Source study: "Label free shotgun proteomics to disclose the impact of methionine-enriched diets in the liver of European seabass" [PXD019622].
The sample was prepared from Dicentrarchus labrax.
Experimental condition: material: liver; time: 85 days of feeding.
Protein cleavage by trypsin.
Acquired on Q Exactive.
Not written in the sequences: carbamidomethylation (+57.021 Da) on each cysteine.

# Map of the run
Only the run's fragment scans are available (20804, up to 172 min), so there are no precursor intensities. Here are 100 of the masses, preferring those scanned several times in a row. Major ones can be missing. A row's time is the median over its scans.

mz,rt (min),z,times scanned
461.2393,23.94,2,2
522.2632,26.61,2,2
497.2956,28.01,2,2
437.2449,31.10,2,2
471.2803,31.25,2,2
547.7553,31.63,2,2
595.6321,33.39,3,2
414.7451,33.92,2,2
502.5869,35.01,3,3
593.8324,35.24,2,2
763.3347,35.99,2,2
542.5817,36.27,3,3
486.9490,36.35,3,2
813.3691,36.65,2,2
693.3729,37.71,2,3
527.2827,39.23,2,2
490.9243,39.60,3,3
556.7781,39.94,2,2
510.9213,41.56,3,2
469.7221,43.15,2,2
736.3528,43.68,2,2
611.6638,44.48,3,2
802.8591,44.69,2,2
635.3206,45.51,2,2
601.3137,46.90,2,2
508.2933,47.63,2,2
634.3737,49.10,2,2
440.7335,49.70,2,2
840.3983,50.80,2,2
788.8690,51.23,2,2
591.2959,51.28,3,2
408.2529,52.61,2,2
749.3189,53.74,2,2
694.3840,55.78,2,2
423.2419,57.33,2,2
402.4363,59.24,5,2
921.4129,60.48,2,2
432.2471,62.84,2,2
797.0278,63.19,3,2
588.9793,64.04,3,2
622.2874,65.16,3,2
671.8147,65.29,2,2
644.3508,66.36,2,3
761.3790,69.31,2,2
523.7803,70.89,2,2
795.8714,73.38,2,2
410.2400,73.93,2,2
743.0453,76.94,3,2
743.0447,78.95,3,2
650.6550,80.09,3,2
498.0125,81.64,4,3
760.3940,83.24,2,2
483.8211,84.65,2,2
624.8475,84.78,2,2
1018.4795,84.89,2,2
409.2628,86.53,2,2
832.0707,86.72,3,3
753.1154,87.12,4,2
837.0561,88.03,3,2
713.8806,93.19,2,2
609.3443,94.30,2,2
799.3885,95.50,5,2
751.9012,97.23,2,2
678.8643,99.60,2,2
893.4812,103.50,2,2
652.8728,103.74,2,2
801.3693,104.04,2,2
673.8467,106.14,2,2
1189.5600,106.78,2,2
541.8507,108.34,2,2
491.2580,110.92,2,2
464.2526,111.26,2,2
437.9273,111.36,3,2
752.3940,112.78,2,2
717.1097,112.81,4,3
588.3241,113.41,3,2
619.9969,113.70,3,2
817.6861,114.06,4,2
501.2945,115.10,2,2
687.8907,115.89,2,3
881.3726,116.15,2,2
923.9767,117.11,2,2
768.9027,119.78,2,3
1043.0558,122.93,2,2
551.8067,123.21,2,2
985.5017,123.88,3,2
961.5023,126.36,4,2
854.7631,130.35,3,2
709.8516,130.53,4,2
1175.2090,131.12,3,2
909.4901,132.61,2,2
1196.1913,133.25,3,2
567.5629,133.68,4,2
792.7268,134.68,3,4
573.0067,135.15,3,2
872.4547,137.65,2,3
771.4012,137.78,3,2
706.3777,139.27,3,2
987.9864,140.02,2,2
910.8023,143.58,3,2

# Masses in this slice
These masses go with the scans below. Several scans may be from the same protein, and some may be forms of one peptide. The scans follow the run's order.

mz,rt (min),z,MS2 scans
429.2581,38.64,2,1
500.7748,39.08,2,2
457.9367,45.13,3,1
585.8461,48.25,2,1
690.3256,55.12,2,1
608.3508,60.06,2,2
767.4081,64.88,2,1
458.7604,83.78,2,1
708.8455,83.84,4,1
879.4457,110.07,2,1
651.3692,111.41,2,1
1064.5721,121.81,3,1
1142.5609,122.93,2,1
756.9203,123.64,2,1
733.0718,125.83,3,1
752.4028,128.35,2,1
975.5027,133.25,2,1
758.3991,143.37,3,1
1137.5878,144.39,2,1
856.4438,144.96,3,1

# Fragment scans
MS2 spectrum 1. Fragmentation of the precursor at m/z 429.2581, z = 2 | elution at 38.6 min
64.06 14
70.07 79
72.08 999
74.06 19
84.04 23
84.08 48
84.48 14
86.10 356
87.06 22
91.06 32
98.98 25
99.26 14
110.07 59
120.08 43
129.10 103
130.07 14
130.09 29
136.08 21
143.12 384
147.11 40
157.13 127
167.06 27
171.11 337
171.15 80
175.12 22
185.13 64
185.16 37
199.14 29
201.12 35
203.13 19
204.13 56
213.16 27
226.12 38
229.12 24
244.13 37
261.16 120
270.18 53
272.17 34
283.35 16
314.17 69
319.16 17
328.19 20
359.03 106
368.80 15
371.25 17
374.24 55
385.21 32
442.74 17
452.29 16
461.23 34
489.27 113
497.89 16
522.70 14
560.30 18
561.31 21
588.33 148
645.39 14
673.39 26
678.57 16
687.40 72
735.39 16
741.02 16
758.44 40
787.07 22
Identified fragments:
- 147.11: y1 +K
- 261.16: y2 +N
- 374.24: y3 +L
- 489.27: y4 +D
- 588.33: y5 +V
- 687.40: y6 +V
- 758.44: y7 +A
- 171.11: b2 +VA
- 270.18: b3 +V
- 129.10: y1-H2O
- 130.09: y1-NH3
- 244.13: y2-NH3
- 143.12: a2
- 171.15: internal VV-CO
- 199.14: internal VV
- 201.12: internal DL-CO
- 229.12: internal DL
- 314.17: internal VVD
- 328.19: internal VDL
- 385.21: internal AVVD
- 72.08: immonium V
- 84.08: immonium K-NH3
- 86.10: immonium L/I
- 87.06: immonium N
Top hit: VAVVDLNK
ID confidence: 99%

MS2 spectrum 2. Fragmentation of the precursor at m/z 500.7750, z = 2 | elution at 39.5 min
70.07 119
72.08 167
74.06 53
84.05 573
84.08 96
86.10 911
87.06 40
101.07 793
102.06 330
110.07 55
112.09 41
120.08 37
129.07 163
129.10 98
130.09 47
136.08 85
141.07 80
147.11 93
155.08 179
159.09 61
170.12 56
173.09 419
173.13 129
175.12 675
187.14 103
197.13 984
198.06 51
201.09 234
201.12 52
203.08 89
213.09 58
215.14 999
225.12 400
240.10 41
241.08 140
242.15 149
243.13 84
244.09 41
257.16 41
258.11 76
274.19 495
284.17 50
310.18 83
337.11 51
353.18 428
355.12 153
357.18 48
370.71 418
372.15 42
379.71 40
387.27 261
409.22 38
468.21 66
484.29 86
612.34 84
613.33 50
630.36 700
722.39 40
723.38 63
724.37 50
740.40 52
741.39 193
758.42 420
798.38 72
Identified fragments:
- 175.12: y1 +R
- 274.19: y2 +V
- 387.27: y3 +L
- 630.36: y5 +EN
- 758.42: y6 +Q
- 379.71: y6++
- 243.13: b2 +EL
- 257.16: y2-NH3
- 484.29: y4-NH3
- 612.34: y5-H2O
- 613.33: y5-NH3
- 740.40: y6-H2O
- 741.39: y6-NH3
- 370.71: y6-H2O++
- 225.12: b2-H2O
- 353.18: b3-H2O
- 102.06: a1
- 215.14: a2
- 240.10: internal QE-H2O
- 242.15: internal LQ
- 244.09: internal EN
- 258.11: internal QE
- 357.18: internal ENL
- 372.15: internal QEN
- 72.08: immonium V
- 84.05: immonium E-H2O
- 86.10: immonium L/I
- 87.06: immonium N
- 101.07: immonium Q
- 112.09: immonium R-NH3
Top hit: ELQENLVR
ID confidence: 95%

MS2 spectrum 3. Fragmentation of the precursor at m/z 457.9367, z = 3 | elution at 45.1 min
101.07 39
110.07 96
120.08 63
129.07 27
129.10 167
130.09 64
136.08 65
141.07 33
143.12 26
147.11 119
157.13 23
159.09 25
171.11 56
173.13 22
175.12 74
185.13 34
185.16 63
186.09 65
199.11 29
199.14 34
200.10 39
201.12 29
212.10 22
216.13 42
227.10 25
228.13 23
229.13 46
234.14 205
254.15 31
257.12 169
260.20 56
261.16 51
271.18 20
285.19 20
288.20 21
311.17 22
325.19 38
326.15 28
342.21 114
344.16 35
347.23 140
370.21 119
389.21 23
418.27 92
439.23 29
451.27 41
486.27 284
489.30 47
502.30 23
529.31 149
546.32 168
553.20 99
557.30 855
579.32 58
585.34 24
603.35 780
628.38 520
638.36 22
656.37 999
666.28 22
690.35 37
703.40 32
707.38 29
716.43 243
Identified fragments:
- 147.11: y1 +K
- 234.14: y2 +S
- 347.23: y3 +L
- 418.27: y4 +A
- 489.30: y5 +A
- 546.32: y6 +G
- 603.35: y7 +G
- 716.43: y8 +I
- 486.27: b4
- 557.30: b5 +A
- 656.37: b6 +V
- 129.10: y1-H2O
- 130.09: y1-NH3
- 216.13: y2-H2O
- 201.12: y4-NH3++
- 585.34: y7-H2O
- 638.36: b6-H2O
- 529.31: a5
- 628.38: a6
- 101.07: internal GA-CO
- 129.07: internal GA
- 143.12: internal AV-CO
- 157.13: internal AL-CO
- 171.11: internal AV
- 185.13: internal AL
- 186.09: internal GGA
- 200.10: internal GAA
- 228.13: internal IGG
- 257.12: internal GGAA
Top hit: RISEAVIGGAALSK
ID confidence: 99%

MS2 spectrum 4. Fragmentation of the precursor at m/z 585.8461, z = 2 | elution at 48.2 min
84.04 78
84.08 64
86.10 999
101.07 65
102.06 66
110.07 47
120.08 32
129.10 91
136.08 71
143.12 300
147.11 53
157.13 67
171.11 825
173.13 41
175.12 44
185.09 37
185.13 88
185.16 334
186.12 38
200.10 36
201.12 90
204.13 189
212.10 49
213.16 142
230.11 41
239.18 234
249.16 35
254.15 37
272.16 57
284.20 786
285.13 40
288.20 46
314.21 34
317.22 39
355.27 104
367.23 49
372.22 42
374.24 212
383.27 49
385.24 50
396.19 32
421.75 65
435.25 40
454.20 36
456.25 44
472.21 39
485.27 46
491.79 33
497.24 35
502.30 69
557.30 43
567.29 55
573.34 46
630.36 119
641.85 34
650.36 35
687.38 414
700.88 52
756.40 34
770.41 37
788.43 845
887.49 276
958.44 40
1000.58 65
Identified fragments:
- 147.11: y1 +K
- 204.13: y2 +G
- 317.22: y3 +I
- 374.24: y4 +G
- 502.30: y5 +Q
- 573.34: y6 +A
- 630.36: y7 +G
- 687.38: y8 +G
- 788.43: y9 +T
- 887.49: y10 +V
- 1000.58: y11 +L
- 171.11: b2 +VA
- 284.20: b3 +L
- 383.27: b4 +V
- 129.10: y1-H2O
- 186.12: y2-H2O
- 485.27: y5-NH3
- 770.41: y9-H2O
- 435.25: y10-H2O++
- 491.79: y11-H2O++
- 143.12: a2
- 355.27: a4
- 157.13: internal AL-CO
- 173.13: internal VT-CO
- 185.13: internal AL
- 185.16: internal LV-CO
- 200.10: internal AQ
- 201.12: internal VT
- 213.16: internal LV
- 314.21: internal LVT
- 385.24: internal ALVT
- 84.04: immonium Q-NH3
- 84.08: immonium K-NH3
- 86.10: immonium L/I
- 101.07: immonium Q
Top hit: VALVTGGAQGIGK
ID confidence: 99%

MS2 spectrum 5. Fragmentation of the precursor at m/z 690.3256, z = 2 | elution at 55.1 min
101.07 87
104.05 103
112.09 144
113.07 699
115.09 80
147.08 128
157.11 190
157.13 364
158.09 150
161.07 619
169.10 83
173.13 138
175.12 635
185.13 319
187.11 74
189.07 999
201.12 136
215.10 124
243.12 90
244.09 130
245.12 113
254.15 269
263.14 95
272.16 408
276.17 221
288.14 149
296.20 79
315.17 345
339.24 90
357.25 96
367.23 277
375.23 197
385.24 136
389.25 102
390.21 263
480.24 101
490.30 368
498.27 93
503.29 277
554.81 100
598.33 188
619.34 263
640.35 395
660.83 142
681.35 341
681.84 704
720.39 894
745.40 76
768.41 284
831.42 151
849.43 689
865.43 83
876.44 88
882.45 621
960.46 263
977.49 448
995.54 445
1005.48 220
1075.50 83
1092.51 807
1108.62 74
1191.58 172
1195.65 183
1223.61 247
Identified fragments:
- 175.12: y1 +R
- 276.17: y2 +T
- 389.25: y3 +L
- 490.30: y4 +T
- 619.34: y5 +E
- 720.39: y6 +T
- 849.43: y7 +E
- 977.49: y8 +Q
- 1092.51: y9 +D
- 1191.58: y10 +V
- 189.07: b2 +GM
- 288.14: b3 +V
- 157.11: y1-H2O
- 158.09: y1-NH3
- 831.42: y7-H2O
- 960.46: y8-NH3
- 480.24: y8-H2O++
- 161.07: a2
- 187.11: internal VD-CO
- 215.10: internal VD
- 244.09: internal DQ
- 101.07: immonium Q
- 104.05: immonium M
- 112.09: immonium R-NH3
Top hit: GMVDQETETLTR
ID confidence: 99%
Further peaks fit a co-eluting peptide: ALSLLNQHLNTR (2+, m/z 690.39): b2 185.13, b3 272.16, b4 385.24, y3 390.21, y4 503.29, y5 640.35, y6 768.41, y7 882.45, y8 995.54, y9 1108.62, y10 1195.65

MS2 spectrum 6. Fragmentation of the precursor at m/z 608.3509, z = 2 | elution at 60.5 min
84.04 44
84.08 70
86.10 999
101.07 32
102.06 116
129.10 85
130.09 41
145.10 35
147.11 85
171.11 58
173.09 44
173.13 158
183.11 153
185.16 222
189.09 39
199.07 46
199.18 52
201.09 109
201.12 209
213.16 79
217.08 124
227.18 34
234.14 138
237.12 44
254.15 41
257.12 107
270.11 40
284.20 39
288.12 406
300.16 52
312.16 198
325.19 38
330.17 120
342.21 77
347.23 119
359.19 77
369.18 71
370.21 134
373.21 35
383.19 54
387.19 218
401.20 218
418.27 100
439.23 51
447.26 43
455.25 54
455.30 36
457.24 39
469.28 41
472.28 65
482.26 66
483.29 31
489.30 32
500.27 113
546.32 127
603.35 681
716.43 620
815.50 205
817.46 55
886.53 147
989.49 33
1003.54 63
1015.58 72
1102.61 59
Compared with scan 3, this peptide measures about 156.10 Da lighter. Shared peaks include that scan's y1, y2, y3, y4, y5, y6, y7 and y8. Moved by the same mass: that scan's b4 to 330.17 (b3 here), b5 to 401.20 (b4 here), b6 to 500.27 (b5 here).
Identified fragments:
- 147.11: y1 +K
- 234.14: y2 +S
- 347.23: y3 +L
- 418.27: y4 +A
- 489.30: y5 +A
- 546.32: y6 +G
- 603.35: y7 +G
- 716.43: y8 +I
- 815.50: y9 +V
- 886.53: y10 +A
- 1015.58: y11 +E
- 1102.61: y12 +S
- 201.12: b2 +IS
- 330.17: b3 +E
- 401.20: b4 +A
- 500.27: b5 +V
- 129.10: y1-H2O
- 130.09: y1-NH3
- 472.28: y5-NH3
- 183.11: b2-H2O
- 312.16: b3-H2O
- 383.19: b4-H2O
- 482.26: b5-H2O
- 173.13: a2
- 373.21: a4
- 171.11: internal AV
- 173.09: internal EA-CO
- 185.16: internal VI-CO
- 189.09: internal SE-CO
- 199.07: internal SE-H2O
- 201.09: internal EA
- 213.16: internal VI
- 217.08: internal SE
- 257.12: internal GGAA
- 270.11: internal SEA-H2O
- 284.20: internal AVI
- 288.12: internal SEA
- 300.16: internal EAV
- 387.19: internal SEAV
- 84.04: immonium E-H2O
- 84.08: immonium K-NH3
- 86.10: immonium L/I
- 102.06: immonium E
Top hit: ISEAVIGGAALSK
ID confidence: 99%

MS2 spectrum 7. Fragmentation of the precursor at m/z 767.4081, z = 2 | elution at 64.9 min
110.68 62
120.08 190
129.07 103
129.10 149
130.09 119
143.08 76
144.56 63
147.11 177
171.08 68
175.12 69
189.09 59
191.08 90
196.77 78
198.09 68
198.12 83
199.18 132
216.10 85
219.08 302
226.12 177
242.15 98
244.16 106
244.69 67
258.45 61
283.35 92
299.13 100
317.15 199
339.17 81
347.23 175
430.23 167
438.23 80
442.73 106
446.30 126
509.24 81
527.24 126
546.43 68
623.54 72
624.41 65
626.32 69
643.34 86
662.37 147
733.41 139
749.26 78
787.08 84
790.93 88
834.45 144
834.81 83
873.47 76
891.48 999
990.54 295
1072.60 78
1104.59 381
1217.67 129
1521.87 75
Identified fragments:
- 147.11: y1 +K
- 347.23: y3 +SL
- 446.30: y4 +V
- 662.37: y6 +TD
- 733.41: y7 +A
- 834.45: y8 +T
- 891.48: y9 +G
- 990.54: y10 +V
- 1104.59: y11 +N
- 1217.67: y12 +L
- 189.09: b2 +TS
- 317.15: b3 +Q
- 430.23: b4 +L
- 643.34: b6 +NV
- 129.10: y1-H2O
- 130.09: y1-NH3
- 873.47: y9-H2O
- 171.08: b2-H2O
- 299.13: b3-H2O
- 527.24: b5-NH3
- 626.32: b6-NH3
- 198.09: internal SQ-H2O
- 216.10: internal SQ
- 242.15: internal QL
Top hit: TSQLNVGTATDVSLK
ID confidence: 99%

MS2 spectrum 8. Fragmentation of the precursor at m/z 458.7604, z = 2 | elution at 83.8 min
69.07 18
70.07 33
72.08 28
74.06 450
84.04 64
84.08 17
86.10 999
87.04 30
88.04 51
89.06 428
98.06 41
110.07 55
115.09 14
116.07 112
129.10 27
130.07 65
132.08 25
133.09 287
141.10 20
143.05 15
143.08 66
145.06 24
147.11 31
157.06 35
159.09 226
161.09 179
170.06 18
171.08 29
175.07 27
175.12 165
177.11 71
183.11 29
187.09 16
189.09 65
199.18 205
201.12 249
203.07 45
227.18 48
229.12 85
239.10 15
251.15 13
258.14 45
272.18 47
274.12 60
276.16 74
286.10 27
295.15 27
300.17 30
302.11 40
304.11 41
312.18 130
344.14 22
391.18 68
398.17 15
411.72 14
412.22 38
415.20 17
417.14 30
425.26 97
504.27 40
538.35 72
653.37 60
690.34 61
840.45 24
Identified fragments:
- 147.11: y1 +K
- 276.16: y2 +E
- 391.18: y3 +D
- 504.27: y4 +I
- 690.34: y5 +W
- 227.18: b2 +IL
- 129.10: y1-H2O
- 258.14: y2-H2O
- 199.18: a2
- 415.20: internal WID
- 84.04: immonium E-H2O
- 84.08: immonium K-NH3
- 86.10: immonium L/I
- 88.04: immonium D
- 159.09: immonium W
Top hit: ILWIDEK
ID confidence: 99%
Further peaks fit a co-eluting peptide: TSDLDWDLIHR (3+, m/z 457.56): y1 175.12, b2 189.09, b3 304.11, y2 312.18, y3 425.26, y4 538.35, y5 653.37

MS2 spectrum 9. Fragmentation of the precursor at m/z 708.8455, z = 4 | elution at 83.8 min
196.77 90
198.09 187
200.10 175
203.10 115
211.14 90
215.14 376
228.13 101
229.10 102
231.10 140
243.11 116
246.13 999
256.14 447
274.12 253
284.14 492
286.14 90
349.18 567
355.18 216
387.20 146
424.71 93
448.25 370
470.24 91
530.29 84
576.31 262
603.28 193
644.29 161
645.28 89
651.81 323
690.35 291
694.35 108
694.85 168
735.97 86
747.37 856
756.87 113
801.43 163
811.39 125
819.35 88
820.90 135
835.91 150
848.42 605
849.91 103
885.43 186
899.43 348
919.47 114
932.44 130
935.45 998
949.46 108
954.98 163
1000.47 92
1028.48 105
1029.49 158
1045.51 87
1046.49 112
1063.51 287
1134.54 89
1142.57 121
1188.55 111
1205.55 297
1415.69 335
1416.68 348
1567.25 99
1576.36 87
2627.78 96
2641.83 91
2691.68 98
Identified fragments:
- 349.18: y3 +SSR
- 448.25: y4 +V
- 576.31: y5 +Q
- 690.35: y6 +N
- 747.37: y7 +G
- 848.42: y8 +T
- 424.71: y8++
- 935.45: y9 +S
- 1063.51: y10 +Q
- 1134.54: y11 +A
- 274.12: b2 +CI
- 387.20: b3 +L
- 811.39: b6 +TWH
- 1205.55: b9 +HQE
- 603.28: b9++
- 651.81: b10++ +P
- 1415.69: b11 +L
- 756.87: b12++ +P
- 849.91: b13++ +W
- 885.43: b14++ +A
- 949.46: b15++ +Q
- 1045.51: y10-H2O
- 1046.49: y10-NH3
- 470.24: b4-H2O
- 246.13: a2
- 1416.68: prec++
- 200.10: internal AQ
- 211.14: internal PL
- 215.14: internal LT
- 228.13: internal QV
- 243.11: internal NQ
- 256.14: internal PW-CO
- 284.14: internal PW
- 355.18: internal PWA
Top hit: CILTWHHQEPLPWAQSTGNQVSSR
ID confidence: 99%

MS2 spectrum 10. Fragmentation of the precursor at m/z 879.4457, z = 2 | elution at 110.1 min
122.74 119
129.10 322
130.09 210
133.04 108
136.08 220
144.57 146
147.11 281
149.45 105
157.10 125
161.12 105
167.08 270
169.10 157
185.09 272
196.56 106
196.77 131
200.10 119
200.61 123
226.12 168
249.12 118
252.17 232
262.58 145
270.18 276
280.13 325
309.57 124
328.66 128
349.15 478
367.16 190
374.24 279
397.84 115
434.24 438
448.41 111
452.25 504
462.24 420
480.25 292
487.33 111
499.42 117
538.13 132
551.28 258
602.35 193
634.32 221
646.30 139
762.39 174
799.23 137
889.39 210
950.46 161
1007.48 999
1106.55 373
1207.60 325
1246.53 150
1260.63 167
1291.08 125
Identified fragments:
- 147.11: y1 +K
- 374.24: y3 +NL
- 487.33: y4 +L
- 602.35: y5 +D
- 762.39: y6 +C
- 950.46: y8 +ST
- 1007.48: y9 +G
- 1106.55: y10 +V
- 1207.60: y11 +T
- 280.13: b3 +[-17.0265]-QAP
- 367.16: b4 +S
- 480.25: b5 +I
- 551.28: b6 +A
- 129.10: y1-H2O
- 130.09: y1-NH3
- 1260.63: y12-H2O
- 349.15: b4-H2O
- 462.24: b5-H2O
- 634.32: b7-H2O
- 452.25: a5
- 157.10: internal VG
- 167.08: internal PS-H2O
- 169.10: internal AP
- 185.09: internal PS
- 133.04: immonium C(cam)
Top hit: [-17.0265]-QAPSIATVGSTCDLNLK
ID confidence: 90%

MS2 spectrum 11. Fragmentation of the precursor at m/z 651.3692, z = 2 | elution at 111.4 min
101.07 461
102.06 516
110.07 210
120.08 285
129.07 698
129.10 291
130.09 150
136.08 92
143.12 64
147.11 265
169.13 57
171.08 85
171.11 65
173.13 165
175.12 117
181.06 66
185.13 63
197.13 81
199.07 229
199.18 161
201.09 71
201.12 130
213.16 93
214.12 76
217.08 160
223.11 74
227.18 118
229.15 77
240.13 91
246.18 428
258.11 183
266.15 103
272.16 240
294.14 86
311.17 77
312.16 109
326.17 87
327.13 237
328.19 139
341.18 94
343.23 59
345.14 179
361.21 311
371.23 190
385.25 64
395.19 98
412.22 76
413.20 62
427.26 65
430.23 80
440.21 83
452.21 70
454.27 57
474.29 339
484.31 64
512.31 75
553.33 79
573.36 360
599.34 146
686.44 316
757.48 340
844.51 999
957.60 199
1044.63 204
Identified fragments:
- 147.11: y1 +K
- 246.18: y2 +V
- 361.21: y3 +D
- 474.29: y4 +L
- 573.36: y5 +V
- 686.44: y6 +L
- 757.48: y7 +A
- 844.51: y8 +S
- 957.60: y9 +L
- 1044.63: y10 +S
- 129.07: b2 +GA
- 258.11: b3 +E
- 345.14: b4 +S
- 129.10: y1-H2O
- 130.09: y1-NH3
- 229.15: y2-NH3
- 327.13: b4-H2O
- 440.21: b5-H2O
- 101.07: a2
- 173.13: internal SL-CO
- 185.13: internal AL
- 199.07: internal ES-H2O
- 201.09: internal AE
- 201.12: internal SL
- 213.16: internal LV
- 217.08: internal ES
- 272.16: internal LSA
- 328.19: internal VLD
- 371.23: internal SALV
- 385.25: internal LSAL
- 427.26: internal VLDV
- 102.06: immonium E
Top hit: GAESLSALVLDVK
ID confidence: 99%

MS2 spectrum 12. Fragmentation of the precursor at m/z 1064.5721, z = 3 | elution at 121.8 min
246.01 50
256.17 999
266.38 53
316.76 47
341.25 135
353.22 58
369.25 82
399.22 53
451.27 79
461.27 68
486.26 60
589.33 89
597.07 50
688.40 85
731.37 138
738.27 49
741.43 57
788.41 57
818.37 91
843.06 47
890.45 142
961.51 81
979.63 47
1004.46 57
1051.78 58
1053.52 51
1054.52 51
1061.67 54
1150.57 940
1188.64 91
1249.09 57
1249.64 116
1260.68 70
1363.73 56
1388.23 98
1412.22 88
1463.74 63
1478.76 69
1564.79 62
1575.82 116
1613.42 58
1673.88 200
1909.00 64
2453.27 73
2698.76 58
Identified fragments:
- 461.27: y4
- 589.33: y5 +Q
- 688.40: y6 +V
- 890.45: y8 +SD
- 1053.52: y9 +Y
- 1150.57: y10 +P
- 1249.64: y11 +V
- 1564.79: y14 +SDL
- 1412.22: y26++
- 256.17: b3 +ALA
- 369.25: b4 +L
- 341.25: a4
- 399.22: internal PSLT
- 486.26: internal PSLTS
- 1054.52: y9 isotope
Top hit: ALALPSLTSQPHQVLASDLVPYSDVQQVSK
ID confidence: 90%

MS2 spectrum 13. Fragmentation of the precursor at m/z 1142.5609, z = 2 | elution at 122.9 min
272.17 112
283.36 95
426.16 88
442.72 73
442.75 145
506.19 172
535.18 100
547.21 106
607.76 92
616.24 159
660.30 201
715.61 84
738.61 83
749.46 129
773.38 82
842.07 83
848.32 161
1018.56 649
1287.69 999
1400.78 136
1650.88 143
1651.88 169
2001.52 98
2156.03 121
Identified fragments:
- 749.46: y6
- 1018.56: y9 +PGD
- 1287.69: y12 +PTA
- 1400.78: y13 +L
- 1650.88: y15 +SY
- 535.18: b5
- 616.24: b6-H2O
- 547.21: internal PGDYN
- 660.30: internal PGDYNI
- 1651.88: y15 isotope
Top hit: DGTCTVSYLPTAPGDYNIIVK
ID confidence: 90%

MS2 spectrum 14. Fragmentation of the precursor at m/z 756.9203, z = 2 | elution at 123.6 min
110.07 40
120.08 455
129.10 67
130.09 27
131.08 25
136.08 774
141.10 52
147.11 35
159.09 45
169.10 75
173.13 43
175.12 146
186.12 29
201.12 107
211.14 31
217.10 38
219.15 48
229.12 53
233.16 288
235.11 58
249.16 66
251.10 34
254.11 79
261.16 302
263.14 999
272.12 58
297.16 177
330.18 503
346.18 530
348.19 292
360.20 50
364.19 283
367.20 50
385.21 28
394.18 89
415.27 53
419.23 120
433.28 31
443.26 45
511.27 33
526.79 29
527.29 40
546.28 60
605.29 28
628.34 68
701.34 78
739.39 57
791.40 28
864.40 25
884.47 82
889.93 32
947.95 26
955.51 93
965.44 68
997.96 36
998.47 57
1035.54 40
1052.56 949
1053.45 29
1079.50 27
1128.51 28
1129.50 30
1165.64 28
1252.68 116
Identified fragments:
- 175.12: y1 +R
- 360.20: y3 +NA
- 546.28: y4 +W
- 884.47: y7 +QPL
- 955.51: y8 +A
- 1052.56: y9 +P
- 526.79: y9++
- 1165.64: y10 +L
- 1252.68: y11 +S
- 261.16: b2 +LF
- 348.19: b3 +S
- 739.39: y6-NH3
- 1035.54: y9-NH3
- 330.18: b3-H2O
- 443.26: b4-H2O
- 233.16: a2
- 141.10: internal PA-CO
- 169.10: internal PA
- 173.13: internal SL-CO
- 201.12: internal SL
- 211.14: internal LP
- 217.10: internal FS-H2O
- 235.11: internal FS
- 297.16: internal PAQ
- 511.27: internal PLWN
- 120.08: immonium F
- 159.09: immonium W
Top hit: LFSLPAQPLWNAR
ID confidence: 99%

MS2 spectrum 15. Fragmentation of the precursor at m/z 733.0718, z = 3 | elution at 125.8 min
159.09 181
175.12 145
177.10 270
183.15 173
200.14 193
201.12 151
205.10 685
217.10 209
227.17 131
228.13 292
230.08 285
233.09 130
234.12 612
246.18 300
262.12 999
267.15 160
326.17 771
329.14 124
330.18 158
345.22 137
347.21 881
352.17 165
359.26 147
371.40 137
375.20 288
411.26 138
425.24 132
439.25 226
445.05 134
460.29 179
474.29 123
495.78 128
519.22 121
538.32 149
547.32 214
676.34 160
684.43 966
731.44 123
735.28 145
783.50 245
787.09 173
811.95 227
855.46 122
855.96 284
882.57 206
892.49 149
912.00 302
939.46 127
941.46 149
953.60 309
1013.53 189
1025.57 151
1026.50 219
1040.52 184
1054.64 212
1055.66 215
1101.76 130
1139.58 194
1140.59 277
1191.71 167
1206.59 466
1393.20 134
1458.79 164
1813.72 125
Identified fragments: nothing assigned
Top hit: unidentified

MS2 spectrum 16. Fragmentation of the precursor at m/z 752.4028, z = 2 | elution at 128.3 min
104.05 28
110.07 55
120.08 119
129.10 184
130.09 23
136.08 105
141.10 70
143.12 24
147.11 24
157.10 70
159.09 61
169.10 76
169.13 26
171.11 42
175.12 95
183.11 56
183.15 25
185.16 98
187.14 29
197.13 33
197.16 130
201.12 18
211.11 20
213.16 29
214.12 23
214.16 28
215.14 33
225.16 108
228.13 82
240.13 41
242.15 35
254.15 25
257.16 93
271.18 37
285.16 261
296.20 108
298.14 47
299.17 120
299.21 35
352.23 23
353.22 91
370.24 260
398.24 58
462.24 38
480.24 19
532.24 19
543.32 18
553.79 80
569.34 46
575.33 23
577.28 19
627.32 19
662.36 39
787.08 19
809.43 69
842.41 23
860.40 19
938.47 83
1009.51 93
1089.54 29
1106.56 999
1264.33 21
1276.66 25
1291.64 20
Identified fragments:
- 175.12: y1 +R
- 462.24: y3 +WT
- 575.33: y4 +I
- 662.36: y5 +S
- 809.43: y6 +F
- 938.47: y7 +E
- 1009.51: y8 +A
- 1106.56: y9 +P
- 553.79: y9++
- 1276.66: y11 +GI
- 157.10: b2 +GV
- 228.13: b3 +A
- 285.16: b4 +G
- 398.24: b5 +I
- 1089.54: y9-NH3
- 129.10: a2
- 257.16: a4
- 370.24: a5
- 141.10: internal PA-CO
- 143.12: internal VA-CO
- 169.10: internal PA
- 171.11: internal VA
- 183.11: internal SI-H2O
- 201.12: internal SI
- 242.15: internal AGI
- 298.14: internal PAE
- 532.24: internal PAEFS
- 120.08: immonium F
- 159.09: immonium W
Top hit: GVAGIPAEFSIWTR
ID confidence: 99%

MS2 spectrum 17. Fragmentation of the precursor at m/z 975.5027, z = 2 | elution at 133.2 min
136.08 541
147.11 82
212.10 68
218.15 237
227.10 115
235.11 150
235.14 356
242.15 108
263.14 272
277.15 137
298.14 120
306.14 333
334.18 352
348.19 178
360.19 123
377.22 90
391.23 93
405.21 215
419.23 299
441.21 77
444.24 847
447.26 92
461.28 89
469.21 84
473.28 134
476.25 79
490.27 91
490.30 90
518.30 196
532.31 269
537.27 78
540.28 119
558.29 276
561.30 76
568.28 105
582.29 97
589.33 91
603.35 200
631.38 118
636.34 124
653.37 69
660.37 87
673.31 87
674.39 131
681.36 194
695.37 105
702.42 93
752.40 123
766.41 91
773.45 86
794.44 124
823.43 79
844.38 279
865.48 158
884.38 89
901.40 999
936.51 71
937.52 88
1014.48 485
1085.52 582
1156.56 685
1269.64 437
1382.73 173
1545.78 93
Identified fragments:
- 147.11: y1 +K
- 218.15: y2 +A
- 444.24: y4 +PE
- 558.29: y5 +N
- 673.31: y6 +D
- 844.38: y8 +GN
- 901.40: y9 +G
- 1014.48: y10 +L
- 1085.52: y11 +A
- 1156.56: y12 +A
- 1269.64: y13 +L
- 1382.73: y14 +L
- 1545.78: y15 +Y
- 263.14: b2 +YV
- 334.18: b3 +A
- 405.21: b4 +A
- 568.28: b5 +Y
- 681.36: b6 +L
- 794.44: b7 +L
- 865.48: b8 +A
- 936.51: b9 +A
- 540.28: y5-H2O
- 884.38: y9-NH3
- 235.14: a2
- 377.22: a4
- 653.37: a6
- 212.10: internal NP
- 227.10: internal PE
- 235.11: internal AY
- 242.15: internal VAA
- 277.15: internal YL
- 298.14: internal PEA
- 306.14: internal AAY
- 348.19: internal AYL
- 419.23: internal AAYL
- 461.28: internal AYLL
- 136.08: immonium Y
Top hit: YVAAYLLAALGGNDNPEAK
ID confidence: 99%

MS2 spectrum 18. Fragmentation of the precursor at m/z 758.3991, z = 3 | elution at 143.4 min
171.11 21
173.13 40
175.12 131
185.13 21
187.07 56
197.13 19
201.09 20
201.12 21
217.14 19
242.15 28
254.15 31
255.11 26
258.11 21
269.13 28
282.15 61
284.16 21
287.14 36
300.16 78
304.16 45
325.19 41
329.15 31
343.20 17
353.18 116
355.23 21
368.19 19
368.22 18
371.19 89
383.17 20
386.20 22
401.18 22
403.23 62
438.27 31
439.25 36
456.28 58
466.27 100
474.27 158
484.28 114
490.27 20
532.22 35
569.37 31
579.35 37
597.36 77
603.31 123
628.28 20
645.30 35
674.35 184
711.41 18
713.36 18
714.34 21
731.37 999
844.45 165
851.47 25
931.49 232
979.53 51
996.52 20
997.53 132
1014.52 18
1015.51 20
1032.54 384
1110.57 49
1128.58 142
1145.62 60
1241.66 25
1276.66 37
Identified fragments:
- 175.12: y1 +R
- 304.16: y2 +E
- 403.23: y3 +V
- 474.27: y4 +A
- 603.31: y5 +E
- 674.35: y6 +A
- 731.37: y7 +G
- 844.45: y8 +L
- 931.49: y9 +S
- 1032.54: y10 +T
- 1145.62: y11 +I
- 1276.66: y12 +M
- 187.07: b2 +EG
- 300.16: b3 +L
- 371.19: b4 +A
- 484.28: b5 +L
- 597.36: b6 +I
- 711.41: b7 +N
- 997.53: b10 +GTQ
- 1128.58: b11 +M
- 1241.66: b12 +I
- 287.14: y2-NH3
- 386.20: y3-NH3
- 713.36: y7-H2O
- 714.34: y7-NH3
- 1014.52: y10-H2O
- 1015.51: y10-NH3
- 282.15: b3-H2O
- 353.18: b4-H2O
- 466.27: b5-H2O
- 579.35: b6-H2O
- 851.47: b9-H2O
- 979.53: b10-H2O
- 1110.57: b11-H2O
- 343.20: a4
- 456.28: a5
- 569.37: a6
- 171.11: internal GL
- 173.13: internal SL-CO
- 185.13: internal LA
- 201.09: internal AE
- 201.12: internal SL
- 242.15: internal GLA
- 258.11: internal GAE
- 329.15: internal GAEA
- 355.23: internal GLAL
- 401.18: internal NGTQ
Top hit: EGLALINGTQMITSLGAEAVER
ID confidence: 99%

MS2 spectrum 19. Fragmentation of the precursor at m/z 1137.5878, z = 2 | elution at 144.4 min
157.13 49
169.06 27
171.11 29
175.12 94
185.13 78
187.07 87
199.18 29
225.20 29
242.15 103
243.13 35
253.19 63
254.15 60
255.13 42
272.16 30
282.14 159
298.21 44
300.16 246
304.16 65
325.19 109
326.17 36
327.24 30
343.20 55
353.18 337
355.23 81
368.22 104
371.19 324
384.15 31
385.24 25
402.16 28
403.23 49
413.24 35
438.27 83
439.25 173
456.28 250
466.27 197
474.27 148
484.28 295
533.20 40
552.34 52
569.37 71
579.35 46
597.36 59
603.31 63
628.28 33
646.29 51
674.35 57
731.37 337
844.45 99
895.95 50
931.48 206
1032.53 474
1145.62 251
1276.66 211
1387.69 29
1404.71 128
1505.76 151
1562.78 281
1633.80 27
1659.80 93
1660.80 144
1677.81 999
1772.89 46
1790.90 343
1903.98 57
Compared with scan 18, the neutral mass is about 0.99 Da heavier. Shared peaks include that scan's y5, y6, y7, y8, y9, y10, y11 and y12.
Identified fragments:
- 175.12: y1 +R
- 304.16: y2 +E
- 403.23: y3 +V
- 474.27: y4 +A
- 603.31: y5 +E
- 674.35: y6 +A
- 731.37: y7 +G
- 844.45: y8 +L
- 931.48: y9 +S
- 1032.53: y10 +T
- 1145.62: y11 +I
- 1276.66: y12 +M
- 1404.71: y13 +Q
- 1505.76: y14 +T
- 1562.78: y15 +G
- 1677.81: y16 +N[+0.9840]
- 1790.90: y17 +I
- 895.95: y17++
- 1903.98: y18 +L
- 187.07: b2 +EG
- 300.16: b3 +L
- 371.19: b4 +A
- 484.28: b5 +L
- 597.36: b6 +I
- 1387.69: y13-NH3
- 1659.80: y16-H2O
- 1660.80: y16-NH3
- 1772.89: y17-H2O
- 169.06: b2-H2O
- 282.14: b3-H2O
- 353.18: b4-H2O
- 466.27: b5-H2O
- 579.35: b6-H2O
- 272.16: a3
- 343.20: a4
- 456.28: a5
- 569.37: a6
- 157.13: internal LA-CO
- 171.11: internal GL
- 185.13: internal LA
- 242.15: internal GLA
- 298.21: internal LAL
- 355.23: internal GLAL
- 402.16: internal N[+0.9840]GTQ
- 413.24: internal ALIN[+0.9840]
Top hit: EGLALIN[+0.9840]GTQMITSLGAEAVER
ID confidence: 99%

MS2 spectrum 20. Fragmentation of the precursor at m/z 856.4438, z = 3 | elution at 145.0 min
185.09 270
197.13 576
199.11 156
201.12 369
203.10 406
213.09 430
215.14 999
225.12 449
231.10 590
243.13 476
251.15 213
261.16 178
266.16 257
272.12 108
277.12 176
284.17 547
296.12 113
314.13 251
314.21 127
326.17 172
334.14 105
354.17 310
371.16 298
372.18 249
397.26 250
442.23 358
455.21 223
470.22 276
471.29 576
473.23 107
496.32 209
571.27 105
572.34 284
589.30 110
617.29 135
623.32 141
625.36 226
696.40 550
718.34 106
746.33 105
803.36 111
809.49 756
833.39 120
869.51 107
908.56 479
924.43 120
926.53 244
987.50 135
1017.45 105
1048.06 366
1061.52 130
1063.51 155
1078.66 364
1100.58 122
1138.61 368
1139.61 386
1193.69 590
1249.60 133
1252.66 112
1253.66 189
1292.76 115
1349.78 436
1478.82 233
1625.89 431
Identified fragments:
- 284.17: y2 +HK
- 397.26: y3 +L
- 496.32: y4 +V
- 625.36: y5 +E
- 696.40: y6 +A
- 809.49: y7 +L
- 908.56: y8 +V
- 1078.66: y10 +GL
- 1193.69: y11 +D
- 1292.76: y12 +V
- 1349.78: y13 +G
- 1478.82: y14 +E
- 1625.89: y15 +F
- 1048.06: y20++
- 243.13: b2 +EL
- 372.18: b3 +E
- 473.23: b4 +T
- 266.16: y2-H2O
- 225.12: b2-H2O
- 354.17: b3-H2O
- 455.21: b4-H2O
- 924.43: b9-H2O
- 215.14: a2
- 199.11: internal TP
- 203.10: internal ET-CO
- 213.09: internal ET-H2O
- 231.10: internal ET
- 251.15: internal LH
- 272.12: internal DGV
- 277.12: internal FE
- 296.12: internal PTD-H2O
- 314.13: internal PTD
- 334.14: internal FEG
- 371.16: internal PTDG
- 470.22: internal PTDGV
- 617.29: internal PTDGVF
Top hit: ELETPTDGVFEGVDGLVLAEVLHK
ID confidence: 99%

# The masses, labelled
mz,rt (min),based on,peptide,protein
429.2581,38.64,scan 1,VAVVDLNK,hpgd
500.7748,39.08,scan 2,ELQENLVR,hal
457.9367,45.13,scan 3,RISEAVIGGAALSK,Thymidine phosphorylase (A0A8P4GJB3)
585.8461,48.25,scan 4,VALVTGGAQGIGK,hpgd
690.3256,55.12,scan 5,GMVDQETETLTR,Thymidine phosphorylase (A0A8P4GJB3)
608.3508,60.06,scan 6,ISEAVIGGAALSK,Thymidine phosphorylase (A0A8P4GJB3)
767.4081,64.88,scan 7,TSQLNVGTATDVSLK,"Filamin C, gamma b (actin binding protein 280) (A0A8C4HEM5)"
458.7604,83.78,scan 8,ILWIDEK,agps
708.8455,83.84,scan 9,CILTWHHQEPLPWAQSTGNQVSSR,Gephyrin (A0A8C4EKL2)
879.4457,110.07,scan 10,[-17.0265]-QAPSIATVGSTCDLNLK,"Filamin C, gamma b (actin binding protein 280) (A0A8C4HEM5)"
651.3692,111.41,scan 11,GAESLSALVLDVK,Thymidine phosphorylase (A0A8P4GJB3)
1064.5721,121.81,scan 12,ALALPSLTSQPHQVLASDLVPYSDVQQVSK,lamtor1
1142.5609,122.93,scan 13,DGTCTVSYLPTAPGDYNIIVK,"Filamin C, gamma b (actin binding protein 280) (A0A8C4HEM5)"
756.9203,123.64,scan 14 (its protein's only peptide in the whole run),LFSLPAQPLWNAR,rad21b (rests on one peptide)
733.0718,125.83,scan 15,unassigned,-
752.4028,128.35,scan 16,GVAGIPAEFSIWTR,"Filamin C, gamma b (actin binding protein 280) (A0A8C4HEM5)"
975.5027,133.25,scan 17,YVAAYLLAALGGNDNPEAK,Large ribosomal subunit protein P2 (A0A8C4NVS8)
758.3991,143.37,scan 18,EGLALINGTQMITSLGAEAVER,hal
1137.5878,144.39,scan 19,EGLALIN[+0.9840]GTQMITSLGAEAVER,hal
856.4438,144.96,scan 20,ELETPTDGVFEGVDGLVLAEVLHK,Thymidine phosphorylase (A0A8P4GJB3)

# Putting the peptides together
- Scans 1 and 4: 2 peptides of 15-hydroxyprostaglandin dehydrogenase [NAD(+)] (hpgd, A0A8P4K058). These scans cover residues 7-19 and 32-39 of its 261 residues.
- Scans 2, 18 and 19: 2 peptides of Histidine ammonia-lyase (hal, A0A8C4IAH0). These scans cover residues 185-192 and 301-322 of its 654 residues.
- Scans 3, 5, 6, 11 and 20: 5 peptides of Thymidine phosphorylase (A0A8P4GJB3). These scans cover residues 49-60, 190-202, 296-309 and 346-369 of its 449 residues.
- Scans 7, 10, 13 and 16: 4 peptides of Filamin C, gamma b (actin binding protein 280) (LOC127374452, A0A8C4HEM5). These scans cover residues 1994-2014, 2037-2051, 2226-2242 and 2415-2428 of its 2812 residues.